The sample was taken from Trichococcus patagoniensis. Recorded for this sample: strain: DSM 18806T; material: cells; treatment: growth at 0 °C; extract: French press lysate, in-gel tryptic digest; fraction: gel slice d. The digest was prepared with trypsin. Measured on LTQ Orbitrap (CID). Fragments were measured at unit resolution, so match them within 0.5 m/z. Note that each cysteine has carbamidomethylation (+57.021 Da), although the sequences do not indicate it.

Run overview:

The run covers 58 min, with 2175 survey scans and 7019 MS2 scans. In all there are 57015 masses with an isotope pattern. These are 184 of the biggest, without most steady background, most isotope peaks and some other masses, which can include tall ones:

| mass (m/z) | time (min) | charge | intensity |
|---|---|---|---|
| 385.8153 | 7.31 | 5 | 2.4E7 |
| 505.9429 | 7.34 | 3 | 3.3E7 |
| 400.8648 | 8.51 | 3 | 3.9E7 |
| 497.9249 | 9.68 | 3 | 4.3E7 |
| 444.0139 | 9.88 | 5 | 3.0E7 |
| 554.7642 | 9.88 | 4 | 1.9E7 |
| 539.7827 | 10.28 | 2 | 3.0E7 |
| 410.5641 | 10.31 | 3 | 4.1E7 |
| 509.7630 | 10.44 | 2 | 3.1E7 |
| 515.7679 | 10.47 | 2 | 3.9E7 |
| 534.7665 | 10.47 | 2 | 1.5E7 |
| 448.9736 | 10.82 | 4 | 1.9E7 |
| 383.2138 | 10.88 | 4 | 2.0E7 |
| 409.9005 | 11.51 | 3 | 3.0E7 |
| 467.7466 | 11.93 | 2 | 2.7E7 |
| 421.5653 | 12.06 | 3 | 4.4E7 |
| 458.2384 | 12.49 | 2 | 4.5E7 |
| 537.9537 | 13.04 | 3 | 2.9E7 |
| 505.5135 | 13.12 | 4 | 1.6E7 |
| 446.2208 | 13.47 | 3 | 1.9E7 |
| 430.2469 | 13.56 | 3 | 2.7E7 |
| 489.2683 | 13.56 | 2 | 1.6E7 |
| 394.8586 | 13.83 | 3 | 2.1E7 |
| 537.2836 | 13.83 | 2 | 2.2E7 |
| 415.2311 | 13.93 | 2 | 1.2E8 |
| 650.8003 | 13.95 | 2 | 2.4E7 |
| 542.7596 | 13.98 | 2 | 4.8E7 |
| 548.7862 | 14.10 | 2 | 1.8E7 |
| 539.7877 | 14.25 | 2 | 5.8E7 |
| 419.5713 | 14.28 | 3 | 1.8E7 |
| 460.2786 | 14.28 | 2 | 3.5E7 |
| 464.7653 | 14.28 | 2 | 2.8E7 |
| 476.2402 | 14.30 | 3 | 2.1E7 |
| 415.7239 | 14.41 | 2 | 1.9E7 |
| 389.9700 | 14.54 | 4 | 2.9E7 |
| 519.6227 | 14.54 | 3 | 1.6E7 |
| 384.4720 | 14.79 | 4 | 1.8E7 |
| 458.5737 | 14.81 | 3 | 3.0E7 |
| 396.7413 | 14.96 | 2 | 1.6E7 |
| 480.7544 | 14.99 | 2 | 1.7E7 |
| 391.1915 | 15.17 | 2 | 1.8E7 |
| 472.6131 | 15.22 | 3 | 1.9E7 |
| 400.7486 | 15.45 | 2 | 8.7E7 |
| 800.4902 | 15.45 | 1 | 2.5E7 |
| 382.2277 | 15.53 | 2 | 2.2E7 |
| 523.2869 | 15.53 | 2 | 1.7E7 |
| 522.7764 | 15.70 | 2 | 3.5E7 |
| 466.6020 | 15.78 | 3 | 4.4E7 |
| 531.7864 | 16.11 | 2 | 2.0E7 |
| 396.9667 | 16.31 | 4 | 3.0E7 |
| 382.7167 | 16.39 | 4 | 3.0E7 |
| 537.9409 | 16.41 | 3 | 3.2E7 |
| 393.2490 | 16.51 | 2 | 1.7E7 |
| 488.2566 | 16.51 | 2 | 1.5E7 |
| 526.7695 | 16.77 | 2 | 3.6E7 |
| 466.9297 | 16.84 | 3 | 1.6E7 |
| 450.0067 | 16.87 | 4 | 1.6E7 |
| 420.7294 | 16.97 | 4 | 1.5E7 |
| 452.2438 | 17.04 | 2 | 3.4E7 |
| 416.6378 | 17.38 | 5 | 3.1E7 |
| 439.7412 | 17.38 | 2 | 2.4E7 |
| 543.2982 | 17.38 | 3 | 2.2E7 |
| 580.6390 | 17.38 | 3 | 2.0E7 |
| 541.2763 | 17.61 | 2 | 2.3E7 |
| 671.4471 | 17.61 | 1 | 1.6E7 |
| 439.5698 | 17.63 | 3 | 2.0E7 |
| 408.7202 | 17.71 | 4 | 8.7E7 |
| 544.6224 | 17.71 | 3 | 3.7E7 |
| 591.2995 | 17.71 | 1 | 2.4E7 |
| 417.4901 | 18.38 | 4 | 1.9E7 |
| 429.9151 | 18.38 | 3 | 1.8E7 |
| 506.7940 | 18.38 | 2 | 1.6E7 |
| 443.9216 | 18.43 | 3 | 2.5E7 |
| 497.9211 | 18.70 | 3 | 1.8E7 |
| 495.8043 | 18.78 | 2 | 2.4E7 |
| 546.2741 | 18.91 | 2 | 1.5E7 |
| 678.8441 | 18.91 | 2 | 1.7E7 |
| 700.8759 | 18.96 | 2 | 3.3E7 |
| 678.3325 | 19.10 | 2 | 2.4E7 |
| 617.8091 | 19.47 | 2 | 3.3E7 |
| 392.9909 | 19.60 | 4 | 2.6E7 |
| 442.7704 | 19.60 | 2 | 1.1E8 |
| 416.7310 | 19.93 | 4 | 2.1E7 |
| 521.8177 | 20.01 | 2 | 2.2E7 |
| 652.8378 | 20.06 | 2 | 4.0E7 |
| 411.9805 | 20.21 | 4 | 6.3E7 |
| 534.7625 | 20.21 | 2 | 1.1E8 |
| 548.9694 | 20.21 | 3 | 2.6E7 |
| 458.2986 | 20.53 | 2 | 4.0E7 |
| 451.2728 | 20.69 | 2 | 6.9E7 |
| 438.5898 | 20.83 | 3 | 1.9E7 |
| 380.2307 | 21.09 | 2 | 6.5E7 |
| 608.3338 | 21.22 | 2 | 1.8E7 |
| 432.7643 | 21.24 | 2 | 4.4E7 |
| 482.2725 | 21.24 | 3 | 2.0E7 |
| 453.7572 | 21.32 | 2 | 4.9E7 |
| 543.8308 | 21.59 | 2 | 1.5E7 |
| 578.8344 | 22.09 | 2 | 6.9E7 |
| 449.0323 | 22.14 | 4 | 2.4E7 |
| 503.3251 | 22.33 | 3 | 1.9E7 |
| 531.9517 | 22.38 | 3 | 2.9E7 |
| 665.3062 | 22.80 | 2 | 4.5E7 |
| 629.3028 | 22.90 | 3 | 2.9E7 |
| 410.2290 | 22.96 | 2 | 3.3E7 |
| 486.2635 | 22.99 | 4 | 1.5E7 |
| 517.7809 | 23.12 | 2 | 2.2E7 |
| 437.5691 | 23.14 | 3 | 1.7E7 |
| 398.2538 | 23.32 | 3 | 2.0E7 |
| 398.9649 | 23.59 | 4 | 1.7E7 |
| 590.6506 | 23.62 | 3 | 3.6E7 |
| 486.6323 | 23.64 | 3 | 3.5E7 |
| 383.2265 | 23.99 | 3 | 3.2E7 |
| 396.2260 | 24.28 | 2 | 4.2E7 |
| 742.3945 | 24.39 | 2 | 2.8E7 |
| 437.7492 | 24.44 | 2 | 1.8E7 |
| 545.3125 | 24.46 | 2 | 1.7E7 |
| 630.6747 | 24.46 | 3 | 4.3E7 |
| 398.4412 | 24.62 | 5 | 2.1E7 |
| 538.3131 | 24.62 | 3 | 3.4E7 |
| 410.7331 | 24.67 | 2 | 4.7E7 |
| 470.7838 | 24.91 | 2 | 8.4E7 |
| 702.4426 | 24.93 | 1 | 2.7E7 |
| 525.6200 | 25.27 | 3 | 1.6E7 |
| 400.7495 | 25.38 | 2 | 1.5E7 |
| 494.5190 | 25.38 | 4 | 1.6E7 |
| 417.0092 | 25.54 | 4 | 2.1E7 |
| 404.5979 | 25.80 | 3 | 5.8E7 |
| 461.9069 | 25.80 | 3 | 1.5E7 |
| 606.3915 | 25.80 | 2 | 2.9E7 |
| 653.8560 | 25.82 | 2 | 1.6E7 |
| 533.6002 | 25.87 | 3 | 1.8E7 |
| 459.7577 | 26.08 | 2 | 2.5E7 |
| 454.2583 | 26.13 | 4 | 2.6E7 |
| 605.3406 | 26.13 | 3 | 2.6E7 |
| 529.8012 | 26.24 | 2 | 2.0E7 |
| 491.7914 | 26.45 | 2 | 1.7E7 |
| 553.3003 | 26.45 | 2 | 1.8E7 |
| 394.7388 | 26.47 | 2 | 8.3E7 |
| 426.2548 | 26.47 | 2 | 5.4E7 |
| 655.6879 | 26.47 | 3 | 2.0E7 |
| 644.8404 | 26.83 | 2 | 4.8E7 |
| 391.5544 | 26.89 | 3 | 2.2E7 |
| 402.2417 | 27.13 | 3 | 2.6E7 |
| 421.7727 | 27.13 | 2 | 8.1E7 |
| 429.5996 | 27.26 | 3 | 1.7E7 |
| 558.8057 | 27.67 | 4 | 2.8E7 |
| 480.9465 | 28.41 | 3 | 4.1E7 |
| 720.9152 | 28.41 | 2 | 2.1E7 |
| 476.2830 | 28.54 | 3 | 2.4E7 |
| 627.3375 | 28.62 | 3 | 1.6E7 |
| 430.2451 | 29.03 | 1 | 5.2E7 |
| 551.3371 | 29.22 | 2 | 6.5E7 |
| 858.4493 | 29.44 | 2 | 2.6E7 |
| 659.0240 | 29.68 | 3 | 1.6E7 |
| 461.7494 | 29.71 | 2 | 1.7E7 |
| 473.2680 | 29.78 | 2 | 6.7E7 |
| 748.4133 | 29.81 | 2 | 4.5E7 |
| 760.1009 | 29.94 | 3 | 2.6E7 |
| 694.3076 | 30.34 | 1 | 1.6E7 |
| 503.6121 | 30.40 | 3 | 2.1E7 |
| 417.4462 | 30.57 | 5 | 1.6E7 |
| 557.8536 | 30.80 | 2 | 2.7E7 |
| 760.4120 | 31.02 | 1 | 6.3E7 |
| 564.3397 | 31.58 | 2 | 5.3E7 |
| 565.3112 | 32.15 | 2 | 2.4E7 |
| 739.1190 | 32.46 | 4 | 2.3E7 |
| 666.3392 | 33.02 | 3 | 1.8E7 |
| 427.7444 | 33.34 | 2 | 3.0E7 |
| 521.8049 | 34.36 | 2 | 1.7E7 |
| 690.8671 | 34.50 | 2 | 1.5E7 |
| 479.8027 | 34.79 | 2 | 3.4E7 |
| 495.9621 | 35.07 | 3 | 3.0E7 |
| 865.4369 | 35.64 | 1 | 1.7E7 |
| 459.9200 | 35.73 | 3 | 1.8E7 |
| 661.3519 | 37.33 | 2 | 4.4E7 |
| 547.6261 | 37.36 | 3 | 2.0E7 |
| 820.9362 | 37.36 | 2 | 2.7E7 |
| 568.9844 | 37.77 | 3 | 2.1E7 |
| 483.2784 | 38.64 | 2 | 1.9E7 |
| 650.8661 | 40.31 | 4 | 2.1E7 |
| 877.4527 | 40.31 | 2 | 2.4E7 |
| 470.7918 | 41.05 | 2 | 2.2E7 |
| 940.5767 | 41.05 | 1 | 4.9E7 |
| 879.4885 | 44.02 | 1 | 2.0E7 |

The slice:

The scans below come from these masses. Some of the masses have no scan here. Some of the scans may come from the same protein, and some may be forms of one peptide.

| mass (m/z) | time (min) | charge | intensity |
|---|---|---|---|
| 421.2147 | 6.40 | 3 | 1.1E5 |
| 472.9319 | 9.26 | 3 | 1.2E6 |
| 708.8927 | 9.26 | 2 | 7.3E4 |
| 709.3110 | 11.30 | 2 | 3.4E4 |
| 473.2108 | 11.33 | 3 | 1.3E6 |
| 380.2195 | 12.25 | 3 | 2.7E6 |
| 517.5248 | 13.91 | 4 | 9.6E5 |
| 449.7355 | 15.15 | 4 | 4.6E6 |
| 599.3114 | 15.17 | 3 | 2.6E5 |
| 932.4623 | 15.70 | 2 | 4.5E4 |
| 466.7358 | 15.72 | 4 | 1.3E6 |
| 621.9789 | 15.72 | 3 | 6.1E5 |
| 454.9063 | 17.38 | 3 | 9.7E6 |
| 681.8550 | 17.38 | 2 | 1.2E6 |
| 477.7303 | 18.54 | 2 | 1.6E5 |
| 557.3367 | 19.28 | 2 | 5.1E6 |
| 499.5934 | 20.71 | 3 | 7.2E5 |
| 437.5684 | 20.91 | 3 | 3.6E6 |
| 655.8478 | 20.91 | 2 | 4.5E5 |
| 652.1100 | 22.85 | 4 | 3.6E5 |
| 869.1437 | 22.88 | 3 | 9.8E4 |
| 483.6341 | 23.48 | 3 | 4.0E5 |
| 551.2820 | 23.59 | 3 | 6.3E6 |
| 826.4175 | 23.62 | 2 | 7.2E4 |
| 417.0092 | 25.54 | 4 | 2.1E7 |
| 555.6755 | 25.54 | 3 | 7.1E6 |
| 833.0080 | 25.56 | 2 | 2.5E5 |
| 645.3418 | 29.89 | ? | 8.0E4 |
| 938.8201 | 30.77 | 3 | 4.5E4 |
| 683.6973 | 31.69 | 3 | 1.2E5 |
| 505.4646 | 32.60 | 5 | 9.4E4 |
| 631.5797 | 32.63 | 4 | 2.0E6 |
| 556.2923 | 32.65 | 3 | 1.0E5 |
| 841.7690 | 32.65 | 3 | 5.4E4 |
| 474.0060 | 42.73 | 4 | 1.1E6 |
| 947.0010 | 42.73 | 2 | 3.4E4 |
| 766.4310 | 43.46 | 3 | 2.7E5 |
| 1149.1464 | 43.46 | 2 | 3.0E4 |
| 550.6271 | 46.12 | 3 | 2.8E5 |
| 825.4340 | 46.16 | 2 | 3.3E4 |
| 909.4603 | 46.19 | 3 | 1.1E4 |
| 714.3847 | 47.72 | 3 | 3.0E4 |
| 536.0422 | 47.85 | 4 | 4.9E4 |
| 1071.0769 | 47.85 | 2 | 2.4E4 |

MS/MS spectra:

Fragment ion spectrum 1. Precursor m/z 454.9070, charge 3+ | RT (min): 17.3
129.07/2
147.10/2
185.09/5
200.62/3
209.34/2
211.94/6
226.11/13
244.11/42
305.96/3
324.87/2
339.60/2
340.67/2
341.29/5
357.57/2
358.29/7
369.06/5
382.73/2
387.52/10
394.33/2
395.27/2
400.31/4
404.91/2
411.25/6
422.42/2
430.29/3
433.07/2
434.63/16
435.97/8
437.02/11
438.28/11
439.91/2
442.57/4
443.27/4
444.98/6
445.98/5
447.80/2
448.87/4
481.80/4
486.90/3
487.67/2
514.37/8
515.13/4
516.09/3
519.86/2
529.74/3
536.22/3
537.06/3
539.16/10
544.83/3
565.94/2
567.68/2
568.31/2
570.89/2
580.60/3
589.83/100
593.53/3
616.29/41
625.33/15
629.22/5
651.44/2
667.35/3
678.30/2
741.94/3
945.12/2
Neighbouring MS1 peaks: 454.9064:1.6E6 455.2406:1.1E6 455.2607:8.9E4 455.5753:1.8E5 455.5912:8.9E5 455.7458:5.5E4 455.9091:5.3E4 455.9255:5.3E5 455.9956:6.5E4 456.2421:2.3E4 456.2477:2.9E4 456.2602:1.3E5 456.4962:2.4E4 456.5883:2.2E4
Annotation:
- y1 +K, 147.10
- y3 +PR, 400.31
- y8²⁺, 481.80
- y9²⁺ +D, 539.16
- y10²⁺ +T, 589.83
- y11²⁺ +A, 625.33
- b2 +LA, 185.09
- y1-H2O, 129.07
- y10-H2O³⁺, 387.52
- y11-H2O²⁺, 616.29
- b7-H2O, 667.35
Proposed peptide: LATDANVYDPRK, 99%
Source protein: Fructose-bisphosphate aldolase (C8U37_11733, A0A2T5IF45)

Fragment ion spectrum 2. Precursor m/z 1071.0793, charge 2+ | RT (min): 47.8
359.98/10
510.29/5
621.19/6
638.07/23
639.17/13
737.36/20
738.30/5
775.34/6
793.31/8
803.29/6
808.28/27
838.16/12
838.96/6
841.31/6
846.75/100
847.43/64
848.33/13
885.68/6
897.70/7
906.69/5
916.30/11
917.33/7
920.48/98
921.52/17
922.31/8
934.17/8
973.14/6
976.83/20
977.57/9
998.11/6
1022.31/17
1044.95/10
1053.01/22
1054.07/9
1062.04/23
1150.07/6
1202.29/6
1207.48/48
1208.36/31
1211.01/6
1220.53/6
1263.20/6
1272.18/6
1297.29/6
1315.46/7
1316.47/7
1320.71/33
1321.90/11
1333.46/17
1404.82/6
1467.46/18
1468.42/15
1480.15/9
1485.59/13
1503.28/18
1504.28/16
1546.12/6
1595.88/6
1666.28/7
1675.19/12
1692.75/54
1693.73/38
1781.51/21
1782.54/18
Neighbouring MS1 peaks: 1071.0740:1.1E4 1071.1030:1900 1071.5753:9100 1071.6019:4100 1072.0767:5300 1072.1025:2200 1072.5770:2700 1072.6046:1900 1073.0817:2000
Annotation:
- y3 +GRK, 359.98
- y5 +YD, 638.07
- y6 +V, 737.36
- y7 +A, 808.28
- y9 +TI, 1022.31
- y11 +GQ, 1207.48
- y12 +I, 1320.71
- y13 +F, 1467.46
- y14 +Q, 1595.88
- y15 +P, 1692.75
- y15²⁺, 846.75
- y16²⁺ +F, 920.48
- y17²⁺ +I, 976.83
- b8, 934.17
- b11 +GQT, 1220.53
- b12 +I, 1333.46
- b13 +A, 1404.82
- b18²⁺, 998.11
- y5-NH3, 621.19
- b7-H2O, 803.29
- b8-H2O, 916.30
- b11-H2O, 1202.29
- b12-H2O, 1315.46
- b12-NH3, 1316.47
- b14-H2O, 1485.59
- a7, 793.31
- p-H2O²⁺, 1062.04
- y5 M+1, 639.17
- y6 M+1, 738.30
- y11 M+1, 1208.36
- y12 M+1, 1321.90
- y13 M+1, 1468.42
- y15 M+1, 1693.73
Proposed peptide: STIFPQFIGQTIAVYDGRK, 99%
Source protein: Small ribosomal subunit protein uS19 (rpsS, A0A2T5IP91)

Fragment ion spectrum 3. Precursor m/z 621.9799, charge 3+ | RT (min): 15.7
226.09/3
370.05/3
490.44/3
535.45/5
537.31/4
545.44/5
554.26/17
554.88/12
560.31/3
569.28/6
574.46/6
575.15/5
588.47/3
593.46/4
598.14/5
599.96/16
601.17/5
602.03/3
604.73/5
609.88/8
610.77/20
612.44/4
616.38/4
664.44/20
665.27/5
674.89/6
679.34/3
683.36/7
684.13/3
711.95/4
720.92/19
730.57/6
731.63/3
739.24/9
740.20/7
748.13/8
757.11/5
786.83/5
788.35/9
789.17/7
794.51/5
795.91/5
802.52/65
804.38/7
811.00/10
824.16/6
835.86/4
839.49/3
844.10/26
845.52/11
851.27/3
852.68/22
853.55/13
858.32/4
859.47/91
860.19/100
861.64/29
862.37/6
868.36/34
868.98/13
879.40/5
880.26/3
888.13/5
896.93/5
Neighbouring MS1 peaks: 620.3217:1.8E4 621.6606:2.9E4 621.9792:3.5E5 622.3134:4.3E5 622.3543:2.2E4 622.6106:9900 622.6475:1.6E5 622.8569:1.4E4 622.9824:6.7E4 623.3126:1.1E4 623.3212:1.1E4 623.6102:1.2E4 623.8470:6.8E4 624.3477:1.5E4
Annotation:
- y4, 537.31
- y8²⁺, 554.26
- y10²⁺ +EE, 683.36
- y12²⁺ +LE, 804.38
- y13²⁺ +N, 861.64
- y14²⁺ +A, 896.93
- b10²⁺, 599.96
- b11²⁺ +E, 664.44
- b12²⁺ +I, 720.92
- b13²⁺ +Y, 802.52
- b14²⁺ +N, 859.47
- y13-H2O²⁺, 852.68
Proposed peptide: AANLEEERREEIYNK, 99%
Source protein: Putative membrane-anchored protein (C8U37_1138, A0A2T5III2)

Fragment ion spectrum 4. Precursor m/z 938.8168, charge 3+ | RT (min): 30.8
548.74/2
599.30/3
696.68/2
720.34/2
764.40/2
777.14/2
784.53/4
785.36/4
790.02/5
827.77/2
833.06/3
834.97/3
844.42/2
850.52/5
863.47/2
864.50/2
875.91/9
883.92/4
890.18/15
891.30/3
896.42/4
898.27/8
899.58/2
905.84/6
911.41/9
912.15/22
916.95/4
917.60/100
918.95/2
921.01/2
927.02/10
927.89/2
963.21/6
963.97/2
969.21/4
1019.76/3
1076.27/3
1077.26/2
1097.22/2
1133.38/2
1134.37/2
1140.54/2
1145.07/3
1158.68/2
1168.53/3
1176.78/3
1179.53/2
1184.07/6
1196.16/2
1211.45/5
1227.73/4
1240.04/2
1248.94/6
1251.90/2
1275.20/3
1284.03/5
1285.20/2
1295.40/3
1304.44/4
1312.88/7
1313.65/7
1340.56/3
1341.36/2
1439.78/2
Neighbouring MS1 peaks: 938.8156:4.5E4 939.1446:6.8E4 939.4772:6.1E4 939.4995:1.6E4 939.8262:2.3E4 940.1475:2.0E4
Annotation:
- y5, 599.30
- y6 +W, 785.36
- y7 +L, 898.27
- y10 +NQA, 1211.45
- y11 +E, 1340.56
- y12 +V, 1439.78
- y14²⁺ +TK, 834.97
- y19²⁺, 1133.38
- y20²⁺ +T, 1184.07
- y22³⁺ +EE, 875.91
- b6, 777.14
- b7 +I, 890.18
- b21²⁺, 1284.03
- b7 M+1, 891.30
- y11 M+1, 1341.36
Proposed peptide: (ac)-M(ox)EETNNIKQTKVENQALWHTLTK, 99%
Source protein: Putative membrane-anchored protein (C8U37_1138, A0A2T5III2)

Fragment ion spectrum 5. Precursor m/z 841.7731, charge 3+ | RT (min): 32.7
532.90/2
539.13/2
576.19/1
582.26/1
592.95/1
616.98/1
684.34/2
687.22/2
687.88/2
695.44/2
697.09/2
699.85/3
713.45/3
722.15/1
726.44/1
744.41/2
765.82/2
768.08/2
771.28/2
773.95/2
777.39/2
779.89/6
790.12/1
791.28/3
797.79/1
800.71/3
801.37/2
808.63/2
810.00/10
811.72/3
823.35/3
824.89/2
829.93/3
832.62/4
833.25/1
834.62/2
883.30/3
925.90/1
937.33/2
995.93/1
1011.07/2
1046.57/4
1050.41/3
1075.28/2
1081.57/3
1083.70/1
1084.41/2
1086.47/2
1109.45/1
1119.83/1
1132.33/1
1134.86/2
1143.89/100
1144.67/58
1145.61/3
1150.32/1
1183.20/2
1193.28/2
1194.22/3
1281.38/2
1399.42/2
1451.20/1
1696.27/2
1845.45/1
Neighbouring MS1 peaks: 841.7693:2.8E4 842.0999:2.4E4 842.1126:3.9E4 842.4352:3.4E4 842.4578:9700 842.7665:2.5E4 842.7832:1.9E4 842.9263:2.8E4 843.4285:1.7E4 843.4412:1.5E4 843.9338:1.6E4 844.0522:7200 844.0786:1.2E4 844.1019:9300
Annotation:
- y14²⁺, 779.89
- y20²⁺, 1143.89
- b9, 1081.57
Proposed peptide: HVPVYIQEDMVGHKLGEFAPTR, 90%
Source protein: Small ribosomal subunit protein uS19 (rpsS, A0A2T5IP91)

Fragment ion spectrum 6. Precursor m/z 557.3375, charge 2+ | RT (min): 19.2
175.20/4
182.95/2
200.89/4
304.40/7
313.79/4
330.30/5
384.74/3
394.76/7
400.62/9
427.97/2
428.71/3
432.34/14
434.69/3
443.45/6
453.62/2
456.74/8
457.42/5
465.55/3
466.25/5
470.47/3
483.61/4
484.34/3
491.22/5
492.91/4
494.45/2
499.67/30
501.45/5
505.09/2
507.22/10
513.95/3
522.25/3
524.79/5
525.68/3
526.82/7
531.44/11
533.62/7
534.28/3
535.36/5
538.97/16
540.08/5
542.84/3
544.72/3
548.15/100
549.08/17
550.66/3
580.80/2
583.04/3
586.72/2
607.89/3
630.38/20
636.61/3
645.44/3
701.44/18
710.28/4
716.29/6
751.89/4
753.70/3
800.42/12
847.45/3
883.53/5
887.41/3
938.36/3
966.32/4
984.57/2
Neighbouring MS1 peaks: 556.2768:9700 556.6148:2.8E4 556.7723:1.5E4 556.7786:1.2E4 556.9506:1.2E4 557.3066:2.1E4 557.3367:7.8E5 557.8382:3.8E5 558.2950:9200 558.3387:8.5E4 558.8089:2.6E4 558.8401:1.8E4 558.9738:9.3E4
Annotation:
- y1 +R, 175.20
- y2 +E, 304.40
- y3 +K, 432.34
- y4 +V, 531.44
- y5 +V, 630.38
- y6 +A, 701.44
- y7 +V, 800.42
- y7²⁺, 400.62
- y9 +AI, 984.57
- b5, 484.34
- b5-H2O, 466.25
- p-H2O²⁺, 548.15
Proposed peptide: EAIVAVVKER, 99%
Source protein: Fructose-bisphosphate aldolase (C8U37_11733, A0A2T5IF45)

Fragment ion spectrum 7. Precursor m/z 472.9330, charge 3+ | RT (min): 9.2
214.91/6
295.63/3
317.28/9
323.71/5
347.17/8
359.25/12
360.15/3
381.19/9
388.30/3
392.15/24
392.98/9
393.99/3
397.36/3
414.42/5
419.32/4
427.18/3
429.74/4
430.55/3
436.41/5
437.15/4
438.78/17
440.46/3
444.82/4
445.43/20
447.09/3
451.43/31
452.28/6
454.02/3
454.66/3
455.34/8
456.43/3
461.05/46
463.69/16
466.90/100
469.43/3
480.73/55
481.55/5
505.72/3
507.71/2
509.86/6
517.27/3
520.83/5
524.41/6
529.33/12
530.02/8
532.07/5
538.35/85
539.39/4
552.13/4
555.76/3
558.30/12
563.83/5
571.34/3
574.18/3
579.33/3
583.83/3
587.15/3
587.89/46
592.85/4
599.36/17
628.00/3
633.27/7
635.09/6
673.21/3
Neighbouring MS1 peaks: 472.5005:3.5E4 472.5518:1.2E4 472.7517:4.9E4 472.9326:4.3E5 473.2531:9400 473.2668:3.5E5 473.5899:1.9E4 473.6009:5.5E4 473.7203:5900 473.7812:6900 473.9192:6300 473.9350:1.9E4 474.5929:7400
Annotation:
- y3 +TAR, 347.17
- y6 +TGK, 633.27
- y6²⁺, 317.28
- y7²⁺ +K, 381.19
- y8²⁺ +Q, 445.43
- y9²⁺ +A, 480.73
- y10²⁺ +D, 538.35
- y10³⁺, 359.25
- y11²⁺ +V, 587.89
- y10-H2O²⁺, 529.33
- p-H2O³⁺, 466.90
Proposed peptide: ELVDAQKTGKTAR, 99%
Source protein: Putative membrane-anchored protein (C8U37_1138, A0A2T5III2)

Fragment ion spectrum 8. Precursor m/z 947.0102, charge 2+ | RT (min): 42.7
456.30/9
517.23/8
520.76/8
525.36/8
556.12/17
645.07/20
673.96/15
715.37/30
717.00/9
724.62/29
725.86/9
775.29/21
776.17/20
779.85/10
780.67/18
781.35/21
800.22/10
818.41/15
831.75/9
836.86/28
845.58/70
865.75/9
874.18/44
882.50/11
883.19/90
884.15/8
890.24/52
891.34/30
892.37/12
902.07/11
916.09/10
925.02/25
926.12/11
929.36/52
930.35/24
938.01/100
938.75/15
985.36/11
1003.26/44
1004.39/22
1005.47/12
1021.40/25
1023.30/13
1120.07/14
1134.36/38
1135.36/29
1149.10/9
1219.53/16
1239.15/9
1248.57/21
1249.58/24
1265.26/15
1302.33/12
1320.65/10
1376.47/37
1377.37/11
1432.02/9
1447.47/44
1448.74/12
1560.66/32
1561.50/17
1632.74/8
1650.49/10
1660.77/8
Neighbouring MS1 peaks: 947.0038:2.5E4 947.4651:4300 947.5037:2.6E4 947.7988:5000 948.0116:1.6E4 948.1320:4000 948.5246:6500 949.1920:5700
Annotation:
- y5, 517.23
- y6 +K, 645.07
- y9 +MLN, 1003.26
- y11 +TD, 1219.53
- b4, 456.30
- b6 +SM, 673.96
- b7 +T, 775.29
- b8 +D, 890.24
- b9 +M, 1021.40
- b10 +L, 1134.36
- b11 +N, 1248.57
- b12 +K, 1376.47
- b13 +A, 1447.47
- b14 +L, 1560.66
- b15²⁺ +E, 845.58
- b16²⁺ +G, 874.18
- y9-H2O, 985.36
- y15-NH3, 1632.74
- p-H2O²⁺, 938.01
- b8 M+1, 891.34
- y9 M+1, 1004.39
- b10 M+1, 1135.36
- b12 M+1, 1377.37
- b14 M+1, 1561.50
Proposed peptide: SRLVSMTDMLNKALEGK, 99%
Source protein: Fructose-bisphosphate aldolase (C8U37_11733, A0A2T5IF45)

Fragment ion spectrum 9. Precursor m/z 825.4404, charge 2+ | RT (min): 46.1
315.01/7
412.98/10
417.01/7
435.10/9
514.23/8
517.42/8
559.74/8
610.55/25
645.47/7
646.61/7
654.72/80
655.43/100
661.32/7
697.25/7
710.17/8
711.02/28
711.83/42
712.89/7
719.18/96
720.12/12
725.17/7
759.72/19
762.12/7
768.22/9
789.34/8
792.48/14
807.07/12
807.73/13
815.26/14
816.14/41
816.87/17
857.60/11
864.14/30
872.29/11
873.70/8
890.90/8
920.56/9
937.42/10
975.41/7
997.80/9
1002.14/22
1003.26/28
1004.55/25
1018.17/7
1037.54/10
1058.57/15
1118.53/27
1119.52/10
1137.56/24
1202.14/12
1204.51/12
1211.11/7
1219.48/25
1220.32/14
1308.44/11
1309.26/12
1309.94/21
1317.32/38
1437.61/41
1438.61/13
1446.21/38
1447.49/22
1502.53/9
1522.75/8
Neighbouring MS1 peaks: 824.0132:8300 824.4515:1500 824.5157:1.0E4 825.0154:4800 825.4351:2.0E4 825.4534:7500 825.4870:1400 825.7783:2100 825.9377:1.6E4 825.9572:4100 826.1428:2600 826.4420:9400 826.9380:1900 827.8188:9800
Compared with scan 8, this peptide measures about 243.14 Da lighter. Recurring here: scan 8's y5, y6, y9 and y11. Shifted by that mass: that scan's b13 to 1204.51 (b11 here), b14 to 1317.32 (b12 here).
Annotation:
- y5, 517.42
- y6 +K, 645.47
- y8 +LN, 872.29
- y9 +M, 1003.26
- y10 +D, 1118.53
- y10²⁺, 559.74
- y11 +T, 1219.48
- y11²⁺, 610.55
- y13 +SM, 1437.61
- y13²⁺, 719.18
- b11, 1204.51
- b12 +L, 1317.32
- y3-H2O, 315.01
- y13-H2O²⁺, 710.17
- b4-H2O, 412.98
- b5-H2O, 514.23
- p-H2O²⁺, 816.14
- y10 M+1, 1119.52
- y11 M+1, 1220.32
- y13 M+1, 1438.61
Proposed peptide: LVSMTDMLNKALEGK, 99%
Source protein: Fructose-bisphosphate aldolase (C8U37_11733, A0A2T5IF45)

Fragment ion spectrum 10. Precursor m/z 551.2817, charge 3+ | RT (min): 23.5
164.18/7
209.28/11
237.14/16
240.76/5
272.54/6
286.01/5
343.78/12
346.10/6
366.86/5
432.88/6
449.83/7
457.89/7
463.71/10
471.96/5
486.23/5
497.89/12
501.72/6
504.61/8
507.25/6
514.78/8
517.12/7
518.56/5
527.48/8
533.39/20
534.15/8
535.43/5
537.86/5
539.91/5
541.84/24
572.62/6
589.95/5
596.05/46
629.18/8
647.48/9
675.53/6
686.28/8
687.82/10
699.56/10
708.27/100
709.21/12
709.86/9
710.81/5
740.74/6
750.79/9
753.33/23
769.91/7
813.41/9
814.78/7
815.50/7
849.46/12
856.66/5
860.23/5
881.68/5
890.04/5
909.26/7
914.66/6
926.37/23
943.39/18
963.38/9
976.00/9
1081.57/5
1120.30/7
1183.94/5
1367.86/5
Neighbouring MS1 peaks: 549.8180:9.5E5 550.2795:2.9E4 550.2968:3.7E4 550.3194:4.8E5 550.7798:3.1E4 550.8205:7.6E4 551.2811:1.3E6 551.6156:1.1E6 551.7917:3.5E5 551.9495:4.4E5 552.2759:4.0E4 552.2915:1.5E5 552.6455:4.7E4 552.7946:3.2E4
Compared with scan 5, the neutral mass is about 871.47 Da lighter. Recurring here: that scan's b9. Moved by the same mass, divided by the ion's charge: that scan's y14²⁺ to 343.78 (y6²⁺ here), y20²⁺ to 708.27 (y12²⁺ here).
Annotation:
- y6, 686.28
- y6²⁺, 343.78
- y7 +E, 815.50
- y8 +Q, 943.39
- y12²⁺, 708.27
- b2 +HV, 237.14
- b5 +PVY, 596.05
- b9, 1081.57
- b13²⁺, 753.33
- y8-NH3, 926.37
- y12-H2O²⁺, 699.56
- b11-H2O²⁺, 647.48
- a2, 209.28
Proposed peptide: HVPVYIQEDMVGHK, 99%
Source protein: Small ribosomal subunit protein uS19 (rpsS, A0A2T5IP91)

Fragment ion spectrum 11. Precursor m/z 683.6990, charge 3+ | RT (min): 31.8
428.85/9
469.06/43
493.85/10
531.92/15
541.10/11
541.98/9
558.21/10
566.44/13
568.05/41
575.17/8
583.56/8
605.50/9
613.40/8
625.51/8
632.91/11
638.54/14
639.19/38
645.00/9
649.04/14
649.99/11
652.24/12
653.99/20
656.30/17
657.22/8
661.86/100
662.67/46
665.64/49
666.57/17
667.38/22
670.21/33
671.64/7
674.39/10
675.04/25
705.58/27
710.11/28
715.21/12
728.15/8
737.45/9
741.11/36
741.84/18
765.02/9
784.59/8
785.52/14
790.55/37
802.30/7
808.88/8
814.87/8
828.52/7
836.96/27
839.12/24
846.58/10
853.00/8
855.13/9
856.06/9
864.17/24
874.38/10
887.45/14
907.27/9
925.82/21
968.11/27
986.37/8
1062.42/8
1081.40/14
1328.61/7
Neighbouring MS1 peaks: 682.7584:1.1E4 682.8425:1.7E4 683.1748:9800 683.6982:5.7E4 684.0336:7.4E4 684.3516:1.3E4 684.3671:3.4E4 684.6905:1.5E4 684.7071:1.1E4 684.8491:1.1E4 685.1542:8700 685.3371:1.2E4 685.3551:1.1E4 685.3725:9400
Annotation:
- y3 +M(ox)M(ox)R, 469.06
- y4 +V, 568.05
- y5 +A, 639.19
- y6 +A, 710.11
- y7 +E, 839.12
- y8 +E, 968.11
- y16²⁺, 925.82
- b12²⁺, 670.21
- b13²⁺ +A, 705.58
- b14²⁺ +A, 741.11
- b15²⁺ +V, 790.55
- b16²⁺ +M(ox), 864.17
- y9²⁺ or b10²⁺, 541.10
- b8 or b16-H2O²⁺, 855.13
- y9 or b10, 1081.40
Proposed peptide: VVTINKEALLEEAAVM(ox)M(ox)R, 99%
Source protein: Acetoin utilization protein AcuB (C8U37_106104, A0A2T5IMC1)

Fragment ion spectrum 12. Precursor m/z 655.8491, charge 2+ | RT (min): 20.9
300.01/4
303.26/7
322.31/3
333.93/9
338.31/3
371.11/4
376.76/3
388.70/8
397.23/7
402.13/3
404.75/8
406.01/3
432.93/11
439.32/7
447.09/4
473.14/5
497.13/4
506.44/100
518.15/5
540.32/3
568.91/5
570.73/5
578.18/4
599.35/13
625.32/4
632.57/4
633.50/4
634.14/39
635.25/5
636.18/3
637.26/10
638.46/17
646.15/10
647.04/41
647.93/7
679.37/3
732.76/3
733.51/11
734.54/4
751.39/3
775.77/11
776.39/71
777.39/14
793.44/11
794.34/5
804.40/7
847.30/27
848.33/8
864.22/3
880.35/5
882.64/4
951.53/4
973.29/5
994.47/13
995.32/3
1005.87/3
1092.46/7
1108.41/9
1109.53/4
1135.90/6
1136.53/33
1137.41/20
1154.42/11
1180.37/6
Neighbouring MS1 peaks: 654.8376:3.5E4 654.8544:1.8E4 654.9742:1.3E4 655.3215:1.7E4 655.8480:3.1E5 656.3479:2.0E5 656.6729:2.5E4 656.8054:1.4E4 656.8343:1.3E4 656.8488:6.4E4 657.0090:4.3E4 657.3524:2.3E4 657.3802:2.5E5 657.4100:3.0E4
Annotation:
- y2 +YR, 338.31
- y3 +T, 439.32
- y6 +PTR, 793.44
- y6²⁺, 397.23
- y7²⁺ +A, 432.93
- y8²⁺ +F, 506.44
- y10²⁺ +GE, 599.35
- b3 +LGE, 300.01
- b4 +F, 447.09
- b5 +A, 518.15
- b10, 1136.53
- y5-NH3, 679.37
- y6-NH3, 776.39
- y7-NH3, 847.30
- y8-NH3, 994.47
- p-H2O²⁺, 647.04
- y6-NH3 M+1, 777.39
- y6 M+1, 794.34
- y7-NH3 M+1, 848.33
- y8-NH3 M+1, 995.32
- b10 M+1, 1137.41
Proposed peptide: LGEFAPTRTYR, 99%
Source protein: Small ribosomal subunit protein uS19 (rpsS, A0A2T5IP91)

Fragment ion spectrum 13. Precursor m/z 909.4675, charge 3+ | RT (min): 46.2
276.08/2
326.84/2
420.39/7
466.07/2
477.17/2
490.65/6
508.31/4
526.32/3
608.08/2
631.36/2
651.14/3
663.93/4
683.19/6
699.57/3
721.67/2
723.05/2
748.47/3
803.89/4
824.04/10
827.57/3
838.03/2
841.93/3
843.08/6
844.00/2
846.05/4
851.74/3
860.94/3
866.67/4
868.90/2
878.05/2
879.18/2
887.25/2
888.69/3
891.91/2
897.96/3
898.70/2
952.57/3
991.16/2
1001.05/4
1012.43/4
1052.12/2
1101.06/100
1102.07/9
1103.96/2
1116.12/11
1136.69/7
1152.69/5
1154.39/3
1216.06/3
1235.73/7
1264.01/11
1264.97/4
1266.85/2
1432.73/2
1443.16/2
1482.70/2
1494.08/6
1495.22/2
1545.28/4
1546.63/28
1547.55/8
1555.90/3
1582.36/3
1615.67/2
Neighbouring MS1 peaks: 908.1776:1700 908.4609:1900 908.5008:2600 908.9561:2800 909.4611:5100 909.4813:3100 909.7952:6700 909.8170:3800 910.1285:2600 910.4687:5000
Annotation:
- y7, 952.57
- y12, 1555.90
- y18²⁺, 1101.06
- y19²⁺ +A, 1136.69
- y21²⁺ +PT, 1235.73
- y21³⁺, 824.04
- y22²⁺ +G, 1264.01
- b6, 526.32
- b6-H2O, 508.31
Proposed peptide: QAGPTAPSQGLYLVEVYYDEEKLR, 90%
Source protein: tRNA pseudouridine synthase A (truA, A0A2T5IHE4)

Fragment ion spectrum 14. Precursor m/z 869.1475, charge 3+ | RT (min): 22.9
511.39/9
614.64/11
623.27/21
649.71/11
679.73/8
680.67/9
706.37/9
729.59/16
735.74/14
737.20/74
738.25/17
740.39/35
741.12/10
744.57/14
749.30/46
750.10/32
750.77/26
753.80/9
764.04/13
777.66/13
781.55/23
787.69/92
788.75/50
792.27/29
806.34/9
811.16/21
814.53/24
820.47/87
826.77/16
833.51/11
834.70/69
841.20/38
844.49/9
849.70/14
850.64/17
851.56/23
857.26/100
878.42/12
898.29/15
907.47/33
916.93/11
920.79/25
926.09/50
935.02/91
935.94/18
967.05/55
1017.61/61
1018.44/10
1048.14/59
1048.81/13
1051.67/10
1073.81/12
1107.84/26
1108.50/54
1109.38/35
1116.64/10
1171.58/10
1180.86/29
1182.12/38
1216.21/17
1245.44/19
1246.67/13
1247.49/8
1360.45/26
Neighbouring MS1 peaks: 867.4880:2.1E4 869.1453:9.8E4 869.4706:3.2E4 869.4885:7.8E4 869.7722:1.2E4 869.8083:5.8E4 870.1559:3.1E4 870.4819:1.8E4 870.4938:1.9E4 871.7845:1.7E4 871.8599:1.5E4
Annotation:
- y4, 511.39
- y6 +PE, 737.20
- y8 +GI, 907.47
- y11 +GGS, 1108.50
- y12 +H, 1245.44
- y13²⁺ +L, 679.73
- y14²⁺ +V, 729.59
- y16²⁺ +PL, 834.70
- y17²⁺ +K, 898.29
- y18²⁺ +H, 967.05
- y19²⁺ +T, 1017.61
- y22²⁺ +SEL, 1182.12
- b12²⁺, 680.67
- b13²⁺ +H, 749.30
- b15²⁺ +GG, 806.34
- b17²⁺ +SG, 878.42
- b18²⁺ +I, 935.02
- b20²⁺ +PE, 1048.14
- b21²⁺ +H, 1116.64
- b22²⁺ +Q, 1180.86
- b22³⁺, 787.69
- b23³⁺ +V, 820.47
- b7-H2O, 792.27
- b13-H2O²⁺, 740.39
- b18-H2O²⁺, 926.09
- b22-H2O²⁺, 1171.58
- y12²⁺ or y5-NH3, 623.27
- y6 M+1, 738.25
- y11 M+1, 1109.38
Proposed peptide: EISELTHKPLVLHGGSGIPEHQVK, 99%
Source protein: Fructose-bisphosphate aldolase (C8U37_11733, A0A2T5IF45)

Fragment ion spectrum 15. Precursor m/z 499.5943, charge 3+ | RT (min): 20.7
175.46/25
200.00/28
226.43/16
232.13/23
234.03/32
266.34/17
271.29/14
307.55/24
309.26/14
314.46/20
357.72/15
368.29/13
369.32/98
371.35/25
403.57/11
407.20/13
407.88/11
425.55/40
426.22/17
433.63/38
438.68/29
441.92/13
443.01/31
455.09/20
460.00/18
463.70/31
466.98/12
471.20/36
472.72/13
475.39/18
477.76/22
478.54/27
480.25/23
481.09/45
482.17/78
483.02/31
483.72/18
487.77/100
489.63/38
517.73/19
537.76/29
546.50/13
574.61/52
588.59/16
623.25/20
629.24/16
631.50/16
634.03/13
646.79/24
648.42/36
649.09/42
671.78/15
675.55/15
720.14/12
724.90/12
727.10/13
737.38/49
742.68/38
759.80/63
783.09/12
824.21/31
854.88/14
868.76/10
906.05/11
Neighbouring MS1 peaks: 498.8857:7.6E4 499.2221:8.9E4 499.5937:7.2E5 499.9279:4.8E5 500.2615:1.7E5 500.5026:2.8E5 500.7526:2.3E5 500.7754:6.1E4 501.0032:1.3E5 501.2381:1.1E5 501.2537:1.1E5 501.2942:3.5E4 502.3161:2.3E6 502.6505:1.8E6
Annotation:
- y2 +GR, 232.13
- y7, 737.38
- y7²⁺, 369.32
- y8²⁺ +I, 425.55
- y9²⁺ +I, 482.17
- y10²⁺ +Q, 546.50
- y11²⁺ +G, 574.61
- y13²⁺ +SN, 675.55
- b6-H2O, 629.24
Proposed peptide: M(ox)SNGQIIPIHASGR, 99%
Source protein: tRNA pseudouridine synthase A (truA, A0A2T5IHE4)

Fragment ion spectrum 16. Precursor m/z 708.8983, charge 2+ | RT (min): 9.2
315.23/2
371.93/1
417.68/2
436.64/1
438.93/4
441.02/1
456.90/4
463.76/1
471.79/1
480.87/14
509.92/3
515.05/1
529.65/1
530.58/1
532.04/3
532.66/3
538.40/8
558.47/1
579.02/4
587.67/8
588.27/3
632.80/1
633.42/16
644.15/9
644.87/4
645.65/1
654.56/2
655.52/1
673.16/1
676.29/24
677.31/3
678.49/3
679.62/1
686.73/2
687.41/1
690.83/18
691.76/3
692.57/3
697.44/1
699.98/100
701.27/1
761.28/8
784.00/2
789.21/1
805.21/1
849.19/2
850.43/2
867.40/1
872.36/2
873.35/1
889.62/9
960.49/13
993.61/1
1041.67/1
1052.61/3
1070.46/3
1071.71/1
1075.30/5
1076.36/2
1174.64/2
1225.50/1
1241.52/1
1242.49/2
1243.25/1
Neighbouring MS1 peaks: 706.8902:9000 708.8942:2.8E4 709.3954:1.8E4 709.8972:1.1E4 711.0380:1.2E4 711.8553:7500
The same neutral mass as scan 7, at another charge and at about the same time. Shared peaks include that scan's y6, y9²⁺, y10²⁺ and y11²⁺.
Annotation:
- y5, 532.04
- y6 +T, 633.42
- y7 +K, 761.28
- y8 +Q, 889.62
- y9 +A, 960.49
- y9²⁺, 480.87
- y10 +D, 1075.30
- y10²⁺, 538.40
- y11 +V, 1174.64
- y11²⁺, 587.67
- y12²⁺ +L, 644.15
- b10, 1070.46
- b12 +TA, 1242.49
- y8-NH3, 872.36
- b4-H2O, 438.93
- b10-H2O, 1052.61
- p-H2O²⁺, 699.98
- y8-NH3 M+1, 873.35
- y10 M+1, 1076.36
Proposed peptide: ELVDAQKTGKTAR, 99%
Source protein: Putative membrane-anchored protein (C8U37_1138, A0A2T5III2)

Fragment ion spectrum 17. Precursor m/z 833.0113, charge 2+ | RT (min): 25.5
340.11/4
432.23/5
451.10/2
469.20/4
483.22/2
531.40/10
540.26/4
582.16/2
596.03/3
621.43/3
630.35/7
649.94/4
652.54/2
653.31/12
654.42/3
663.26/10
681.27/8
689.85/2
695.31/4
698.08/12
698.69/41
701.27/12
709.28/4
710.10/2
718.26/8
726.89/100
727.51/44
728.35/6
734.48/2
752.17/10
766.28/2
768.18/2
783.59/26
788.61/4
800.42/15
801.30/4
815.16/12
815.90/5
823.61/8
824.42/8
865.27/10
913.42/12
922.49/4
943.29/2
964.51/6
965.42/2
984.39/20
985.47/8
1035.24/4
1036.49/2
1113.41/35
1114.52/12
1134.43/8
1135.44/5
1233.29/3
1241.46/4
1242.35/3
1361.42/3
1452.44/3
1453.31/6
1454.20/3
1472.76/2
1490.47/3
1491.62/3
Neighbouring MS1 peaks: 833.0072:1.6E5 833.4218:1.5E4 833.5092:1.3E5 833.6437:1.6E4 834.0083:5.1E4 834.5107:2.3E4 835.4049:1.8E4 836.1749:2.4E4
Relative to scan 6, the neutral mass is about 551.35 Da heavier. The peaks in common include scan 6's y3, y4, y5, y6, y7 and y9.
Annotation:
- y3 +KER, 432.23
- y4 +V, 531.40
- y5 +V, 630.35
- y6 +A, 701.27
- y7 +V, 800.42
- y8 +I, 913.42
- y9 +A, 984.39
- y10 +E, 1113.41
- y11²⁺ +K, 621.43
- y12²⁺ +G, 649.94
- y13²⁺ +P, 698.69
- y14²⁺ +G, 726.89
- y15²⁺ +I, 783.59
- b7, 681.27
- b8 +A, 752.17
- b9 +I, 865.27
- b10 +V, 964.51
- b12 +AV, 1134.43
- b7-H2O, 663.26
- b15-H2O, 1472.76
- a7, 653.31
- p-H2O²⁺, 823.61
- y7 M+1, 801.30
- b10 M+1, 965.42
- y9 M+1, 985.47
- y10 M+1, 1114.52
- b12 M+1, 1135.44
Proposed peptide: VIGPGKEAIVAVVKER, 99%
Source protein: Fructose-bisphosphate aldolase (C8U37_11733, A0A2T5IF45)

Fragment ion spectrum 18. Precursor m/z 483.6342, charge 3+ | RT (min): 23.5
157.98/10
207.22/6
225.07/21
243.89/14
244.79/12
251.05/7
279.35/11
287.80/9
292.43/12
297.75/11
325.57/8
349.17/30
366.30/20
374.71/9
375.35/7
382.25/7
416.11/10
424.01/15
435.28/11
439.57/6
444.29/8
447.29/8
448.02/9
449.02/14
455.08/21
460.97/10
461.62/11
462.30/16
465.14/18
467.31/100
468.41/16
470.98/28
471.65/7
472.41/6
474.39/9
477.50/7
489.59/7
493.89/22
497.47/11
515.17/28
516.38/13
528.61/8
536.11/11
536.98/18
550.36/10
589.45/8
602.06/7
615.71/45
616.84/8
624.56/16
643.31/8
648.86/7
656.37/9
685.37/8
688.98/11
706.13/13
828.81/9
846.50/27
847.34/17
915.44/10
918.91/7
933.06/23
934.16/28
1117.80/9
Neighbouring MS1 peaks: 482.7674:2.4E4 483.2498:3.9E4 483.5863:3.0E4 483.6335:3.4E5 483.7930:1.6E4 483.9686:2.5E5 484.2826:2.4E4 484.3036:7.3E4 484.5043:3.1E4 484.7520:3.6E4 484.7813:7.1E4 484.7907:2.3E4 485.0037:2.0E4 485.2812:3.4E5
Annotation: no assignments
Proposed peptide: no reliable match

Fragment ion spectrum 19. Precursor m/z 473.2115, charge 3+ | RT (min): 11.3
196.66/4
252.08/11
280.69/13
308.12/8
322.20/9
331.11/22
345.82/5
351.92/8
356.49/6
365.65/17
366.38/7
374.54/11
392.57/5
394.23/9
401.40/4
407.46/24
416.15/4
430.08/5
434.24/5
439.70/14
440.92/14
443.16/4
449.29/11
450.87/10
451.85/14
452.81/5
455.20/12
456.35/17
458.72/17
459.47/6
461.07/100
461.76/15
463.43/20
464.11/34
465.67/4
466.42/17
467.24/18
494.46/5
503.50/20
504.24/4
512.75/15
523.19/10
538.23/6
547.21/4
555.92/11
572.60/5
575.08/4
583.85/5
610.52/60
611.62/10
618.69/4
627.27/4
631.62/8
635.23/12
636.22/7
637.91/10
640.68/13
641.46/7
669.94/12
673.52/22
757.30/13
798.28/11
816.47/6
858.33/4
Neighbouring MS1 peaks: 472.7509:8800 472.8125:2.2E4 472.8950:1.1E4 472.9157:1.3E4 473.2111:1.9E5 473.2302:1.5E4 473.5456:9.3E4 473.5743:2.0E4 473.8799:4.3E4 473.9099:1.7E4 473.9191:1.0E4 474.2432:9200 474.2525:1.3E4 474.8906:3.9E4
Annotation:
- y3 +SCK, 394.23
- y4 +E, 523.19
- y6 +SF, 757.30
- y7 +T, 858.33
- y11²⁺, 640.68
- b4²⁺, 252.08
- b5²⁺ +G, 280.69
- b6²⁺ +T, 331.11
- b7²⁺ +S, 374.54
- b9²⁺ +FE, 512.75
- b6-H2O²⁺, 322.20
- p-H2O³⁺, 467.24
Proposed peptide: HLDHGTSFESCK, 99%
Source protein: Fructose-bisphosphate aldolase (C8U37_11733, A0A2T5IF45)

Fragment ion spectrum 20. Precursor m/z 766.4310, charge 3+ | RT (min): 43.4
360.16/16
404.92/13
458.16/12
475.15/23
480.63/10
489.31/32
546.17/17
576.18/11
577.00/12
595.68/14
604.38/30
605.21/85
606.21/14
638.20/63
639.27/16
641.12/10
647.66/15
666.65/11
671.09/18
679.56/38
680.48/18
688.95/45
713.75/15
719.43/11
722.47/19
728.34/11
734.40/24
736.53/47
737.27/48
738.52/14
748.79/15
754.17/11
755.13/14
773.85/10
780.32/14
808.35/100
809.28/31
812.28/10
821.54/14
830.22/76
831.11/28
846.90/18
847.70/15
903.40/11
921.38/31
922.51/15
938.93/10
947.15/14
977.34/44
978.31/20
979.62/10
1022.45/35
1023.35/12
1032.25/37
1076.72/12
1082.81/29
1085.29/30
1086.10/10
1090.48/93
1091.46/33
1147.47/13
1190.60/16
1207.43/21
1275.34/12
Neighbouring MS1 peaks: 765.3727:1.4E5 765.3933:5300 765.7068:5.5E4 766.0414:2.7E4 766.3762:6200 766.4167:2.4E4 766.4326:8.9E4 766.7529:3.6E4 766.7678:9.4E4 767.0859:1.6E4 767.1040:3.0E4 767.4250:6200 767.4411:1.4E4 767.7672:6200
Relative to scan 2, this peptide measures about 156.13 Da heavier. The peaks in common include scan 2's y3, y5, y6, y7, y9, y11 and y15²⁺. Moved by the same mass: that scan's b8 to 1090.48 (b9 here).
Annotation:
- y3 +GRK, 360.16
- y4 +D, 475.15
- y5 +Y, 638.20
- y6 +V, 737.27
- y7 +A, 808.35
- y8 +I, 921.38
- y9 +T, 1022.45
- y10²⁺ +Q, 576.18
- y11 +G, 1207.43
- y11²⁺, 604.38
- y13²⁺ +FI, 734.40
- y15²⁺ +PQ, 846.90
- b4, 458.16
- b5 +F, 605.21
- b8²⁺ +PQF, 489.31
- b9 +I, 1090.48
- b10 +G, 1147.47
- b12²⁺ +QT, 688.95
- b7-H2O, 812.28
- b13-H2O²⁺, 736.53
- b15-H2O²⁺, 821.54
- b15²⁺ or b7, 830.22
- b8 or y17²⁺, 977.34
- b5 M+1, 606.21
- y5 M+1, 639.27
- y7 M+1, 809.28
- y8 M+1, 922.51
- y9 M+1, 1023.35
- b9 M+1, 1091.46
Proposed peptide: RSTIFPQFIGQTIAVYDGRK, 90%
Source protein: Small ribosomal subunit protein uS19 (rpsS, A0A2T5IP91)

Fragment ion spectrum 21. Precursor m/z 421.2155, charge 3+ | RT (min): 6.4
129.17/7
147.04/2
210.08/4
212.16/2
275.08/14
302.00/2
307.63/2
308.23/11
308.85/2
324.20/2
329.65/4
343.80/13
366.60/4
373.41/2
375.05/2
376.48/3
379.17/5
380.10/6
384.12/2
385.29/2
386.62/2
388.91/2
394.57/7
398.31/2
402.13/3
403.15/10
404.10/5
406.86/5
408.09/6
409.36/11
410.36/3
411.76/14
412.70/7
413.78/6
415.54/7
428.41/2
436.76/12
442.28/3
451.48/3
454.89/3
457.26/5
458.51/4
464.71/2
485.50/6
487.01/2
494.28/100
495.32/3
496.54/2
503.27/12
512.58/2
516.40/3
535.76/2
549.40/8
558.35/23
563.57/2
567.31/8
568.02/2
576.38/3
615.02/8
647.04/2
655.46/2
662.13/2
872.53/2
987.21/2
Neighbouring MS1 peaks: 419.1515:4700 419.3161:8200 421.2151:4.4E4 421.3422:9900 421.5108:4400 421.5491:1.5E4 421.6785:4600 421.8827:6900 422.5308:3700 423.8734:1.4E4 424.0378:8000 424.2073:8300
Annotation:
- y1 +K, 147.04
- y2 +K, 275.08
- y5 +ADD, 576.38
- b5²⁺, 308.23
- b6²⁺ +A, 343.80
- b7²⁺ +A, 379.17
- b8²⁺ +D, 436.76
- b9²⁺ +D, 494.28
- b10²⁺ +K, 558.35
- b3-H2O, 403.15
- b10-H2O²⁺, 549.40
Proposed peptide: TYRGHAADDKK, 99%
Source protein: Small ribosomal subunit protein uS19 (rpsS, A0A2T5IP91)

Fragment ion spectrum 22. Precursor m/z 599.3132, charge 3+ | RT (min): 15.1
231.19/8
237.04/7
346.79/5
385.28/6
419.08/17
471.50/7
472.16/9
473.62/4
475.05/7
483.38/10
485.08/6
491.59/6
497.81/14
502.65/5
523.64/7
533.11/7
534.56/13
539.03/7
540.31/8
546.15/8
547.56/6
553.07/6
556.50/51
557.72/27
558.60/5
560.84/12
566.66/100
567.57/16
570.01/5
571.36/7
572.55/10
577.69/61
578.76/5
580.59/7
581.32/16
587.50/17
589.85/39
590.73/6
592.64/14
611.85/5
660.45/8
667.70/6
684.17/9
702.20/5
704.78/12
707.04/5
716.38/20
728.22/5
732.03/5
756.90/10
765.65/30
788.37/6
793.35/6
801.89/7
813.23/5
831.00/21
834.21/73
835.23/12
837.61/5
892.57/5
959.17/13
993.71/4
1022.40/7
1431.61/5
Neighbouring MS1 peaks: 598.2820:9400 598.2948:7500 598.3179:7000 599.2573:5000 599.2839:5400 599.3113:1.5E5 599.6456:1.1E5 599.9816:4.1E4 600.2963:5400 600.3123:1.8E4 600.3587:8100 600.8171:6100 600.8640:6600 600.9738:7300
Annotation:
- y6, 702.20
- y7 +E, 831.00
- y8 +Q, 959.17
- y11²⁺ +VYI, 667.70
- y12 +P, 1431.61
- y12²⁺, 716.38
- y13²⁺ +V, 765.65
- y14²⁺ +H, 834.21
- y14³⁺, 556.50
- b7²⁺, 419.08
- b8²⁺ +Q, 483.38
- b9²⁺ +E, 547.56
- b12²⁺ +DM(ox)V, 728.22
- y5-NH3, 570.01
- y6-H2O, 684.17
- y7-H2O, 813.23
- b13²⁺ or y13-H2O²⁺, 756.90
Proposed peptide: KHVPVYIQEDM(ox)VGHK, 99%
Source protein: Small ribosomal subunit protein uS19 (rpsS, A0A2T5IP91)

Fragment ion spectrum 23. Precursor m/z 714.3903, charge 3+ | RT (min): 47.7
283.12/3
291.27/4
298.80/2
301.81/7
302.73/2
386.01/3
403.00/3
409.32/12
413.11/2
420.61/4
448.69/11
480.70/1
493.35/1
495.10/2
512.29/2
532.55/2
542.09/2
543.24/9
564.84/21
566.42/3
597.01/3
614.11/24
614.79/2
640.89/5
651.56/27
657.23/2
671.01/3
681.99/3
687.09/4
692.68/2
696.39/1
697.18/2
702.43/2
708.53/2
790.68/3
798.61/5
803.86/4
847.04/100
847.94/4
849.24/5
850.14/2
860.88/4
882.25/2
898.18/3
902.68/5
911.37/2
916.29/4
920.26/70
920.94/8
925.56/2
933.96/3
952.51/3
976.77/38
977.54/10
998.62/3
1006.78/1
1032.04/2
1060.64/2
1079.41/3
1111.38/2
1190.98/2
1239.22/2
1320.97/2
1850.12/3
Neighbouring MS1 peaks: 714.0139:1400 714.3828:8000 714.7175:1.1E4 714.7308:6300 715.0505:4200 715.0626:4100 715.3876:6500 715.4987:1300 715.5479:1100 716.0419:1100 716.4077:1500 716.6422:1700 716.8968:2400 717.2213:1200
The same neutral mass as scan 2, in a different charge state and at about the same time. Recurring here: scan 2's y12, y15²⁺ and y17²⁺.
Annotation:
- y12, 1320.97
- y14²⁺ +QF, 798.61
- y15²⁺ +P, 847.04
- y15³⁺, 564.84
- y16³⁺ +F, 614.11
- y17²⁺ +I, 976.77
- b17²⁺, 920.26
Proposed peptide: STIFPQFIGQTIAVYDGRK, 90%
Source protein: Small ribosomal subunit protein uS19 (rpsS, A0A2T5IP91)

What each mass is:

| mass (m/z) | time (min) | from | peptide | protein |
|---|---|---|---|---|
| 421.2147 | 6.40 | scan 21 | TYRGHAADDKK | rpsS |
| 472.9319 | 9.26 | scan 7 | ELVDAQKTGKTAR | Putative membrane-anchored protein (A0A2T5III2) |
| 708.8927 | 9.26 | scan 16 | ELVDAQKTGKTAR | Putative membrane-anchored protein (A0A2T5III2) |
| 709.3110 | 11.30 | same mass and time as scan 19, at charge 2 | HLDHGTSFESCK | Fructose-bisphosphate aldolase (A0A2T5IF45) |
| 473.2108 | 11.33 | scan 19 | HLDHGTSFESCK | Fructose-bisphosphate aldolase (A0A2T5IF45) |
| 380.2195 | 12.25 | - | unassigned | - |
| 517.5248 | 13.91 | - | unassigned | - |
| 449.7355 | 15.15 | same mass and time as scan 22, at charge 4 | KHVPVYIQEDM(ox)VGHK | rpsS |
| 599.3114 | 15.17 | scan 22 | KHVPVYIQEDM(ox)VGHK | rpsS |
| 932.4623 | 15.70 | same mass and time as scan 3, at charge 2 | AANLEEERREEIYNK | Putative membrane-anchored protein (A0A2T5III2) |
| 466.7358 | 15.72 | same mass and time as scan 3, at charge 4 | AANLEEERREEIYNK | Putative membrane-anchored protein (A0A2T5III2) |
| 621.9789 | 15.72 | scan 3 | AANLEEERREEIYNK | Putative membrane-anchored protein (A0A2T5III2) |
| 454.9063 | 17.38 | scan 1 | LATDANVYDPRK | Fructose-bisphosphate aldolase (A0A2T5IF45) |
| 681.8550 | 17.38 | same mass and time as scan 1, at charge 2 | LATDANVYDPRK | Fructose-bisphosphate aldolase (A0A2T5IF45) |
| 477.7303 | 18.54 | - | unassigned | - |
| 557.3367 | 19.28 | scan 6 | EAIVAVVKER | Fructose-bisphosphate aldolase (A0A2T5IF45) |
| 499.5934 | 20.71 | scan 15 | M(ox)SNGQIIPIHASGR | truA |
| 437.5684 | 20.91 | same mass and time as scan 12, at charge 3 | LGEFAPTRTYR | rpsS |
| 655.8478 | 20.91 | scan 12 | LGEFAPTRTYR | rpsS |
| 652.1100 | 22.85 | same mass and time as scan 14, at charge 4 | EISELTHKPLVLHGGSGIPEHQVK | Fructose-bisphosphate aldolase (A0A2T5IF45) |
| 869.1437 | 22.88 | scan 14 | EISELTHKPLVLHGGSGIPEHQVK | Fructose-bisphosphate aldolase (A0A2T5IF45) |
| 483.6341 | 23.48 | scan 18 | unassigned | - |
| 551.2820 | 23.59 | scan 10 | HVPVYIQEDMVGHK | rpsS |
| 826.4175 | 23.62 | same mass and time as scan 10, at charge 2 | HVPVYIQEDMVGHK | rpsS |
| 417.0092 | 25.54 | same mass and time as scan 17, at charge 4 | VIGPGKEAIVAVVKER | Fructose-bisphosphate aldolase (A0A2T5IF45) |
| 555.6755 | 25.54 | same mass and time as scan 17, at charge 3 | VIGPGKEAIVAVVKER | Fructose-bisphosphate aldolase (A0A2T5IF45) |
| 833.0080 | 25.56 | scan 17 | VIGPGKEAIVAVVKER | Fructose-bisphosphate aldolase (A0A2T5IF45) |
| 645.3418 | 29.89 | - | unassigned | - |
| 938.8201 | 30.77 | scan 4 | (ac)-M(ox)EETNNIKQTKVENQALWHTLTK | Putative membrane-anchored protein (A0A2T5III2) |
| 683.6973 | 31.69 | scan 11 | VVTINKEALLEEAAVM(ox)M(ox)R | Acetoin utilization protein AcuB (A0A2T5IMC1) |
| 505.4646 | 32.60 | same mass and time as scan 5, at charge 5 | HVPVYIQEDMVGHKLGEFAPTR | rpsS |
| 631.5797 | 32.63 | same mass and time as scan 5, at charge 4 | HVPVYIQEDMVGHKLGEFAPTR | rpsS |
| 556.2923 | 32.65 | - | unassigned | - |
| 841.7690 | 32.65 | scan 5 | HVPVYIQEDMVGHKLGEFAPTR | rpsS |
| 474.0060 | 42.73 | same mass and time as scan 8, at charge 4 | SRLVSMTDMLNKALEGK | Fructose-bisphosphate aldolase (A0A2T5IF45) |
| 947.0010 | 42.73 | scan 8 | SRLVSMTDMLNKALEGK | Fructose-bisphosphate aldolase (A0A2T5IF45) |
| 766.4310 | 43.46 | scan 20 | RSTIFPQFIGQTIAVYDGRK | rpsS |
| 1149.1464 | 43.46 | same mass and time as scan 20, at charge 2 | RSTIFPQFIGQTIAVYDGRK | rpsS |
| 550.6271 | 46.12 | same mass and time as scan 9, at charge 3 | LVSMTDMLNKALEGK | Fructose-bisphosphate aldolase (A0A2T5IF45) |
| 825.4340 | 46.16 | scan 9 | LVSMTDMLNKALEGK | Fructose-bisphosphate aldolase (A0A2T5IF45) |
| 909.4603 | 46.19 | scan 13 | QAGPTAPSQGLYLVEVYYDEEKLR | truA |
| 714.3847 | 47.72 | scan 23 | STIFPQFIGQTIAVYDGRK | rpsS |
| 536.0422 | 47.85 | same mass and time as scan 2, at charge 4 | STIFPQFIGQTIAVYDGRK | rpsS |
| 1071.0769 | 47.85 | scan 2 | STIFPQFIGQTIAVYDGRK | rpsS |

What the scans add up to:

- Scans 1, 6, 8, 9, 14, 17 and 19: 7 peptides of Fructose-bisphosphate aldolase (C8U37_11733, A0A2T5IF45). These scans cover residues 2-18, 84-95, 197-220 and 248-275 of its 285 residues.
- Scans 2, 5, 10, 12, 20, 21, 22 and 23: 7 peptides of Small ribosomal subunit protein uS19 (rpsS, A0A2T5IP91). These scans cover residues 37-89 of its 93 residues.
- Scans 3, 4, 7 and 16: 3 peptides of Putative membrane-anchored protein (C8U37_1138, A0A2T5III2). These scans cover residues 1-23, 38-52 and 56-68 of its 228 residues.
- Scans 13 and 15: 2 peptides of tRNA pseudouridine synthase A (truA, A0A2T5IHE4). These scans cover residues 40-53 and 232-255 of its 257 residues.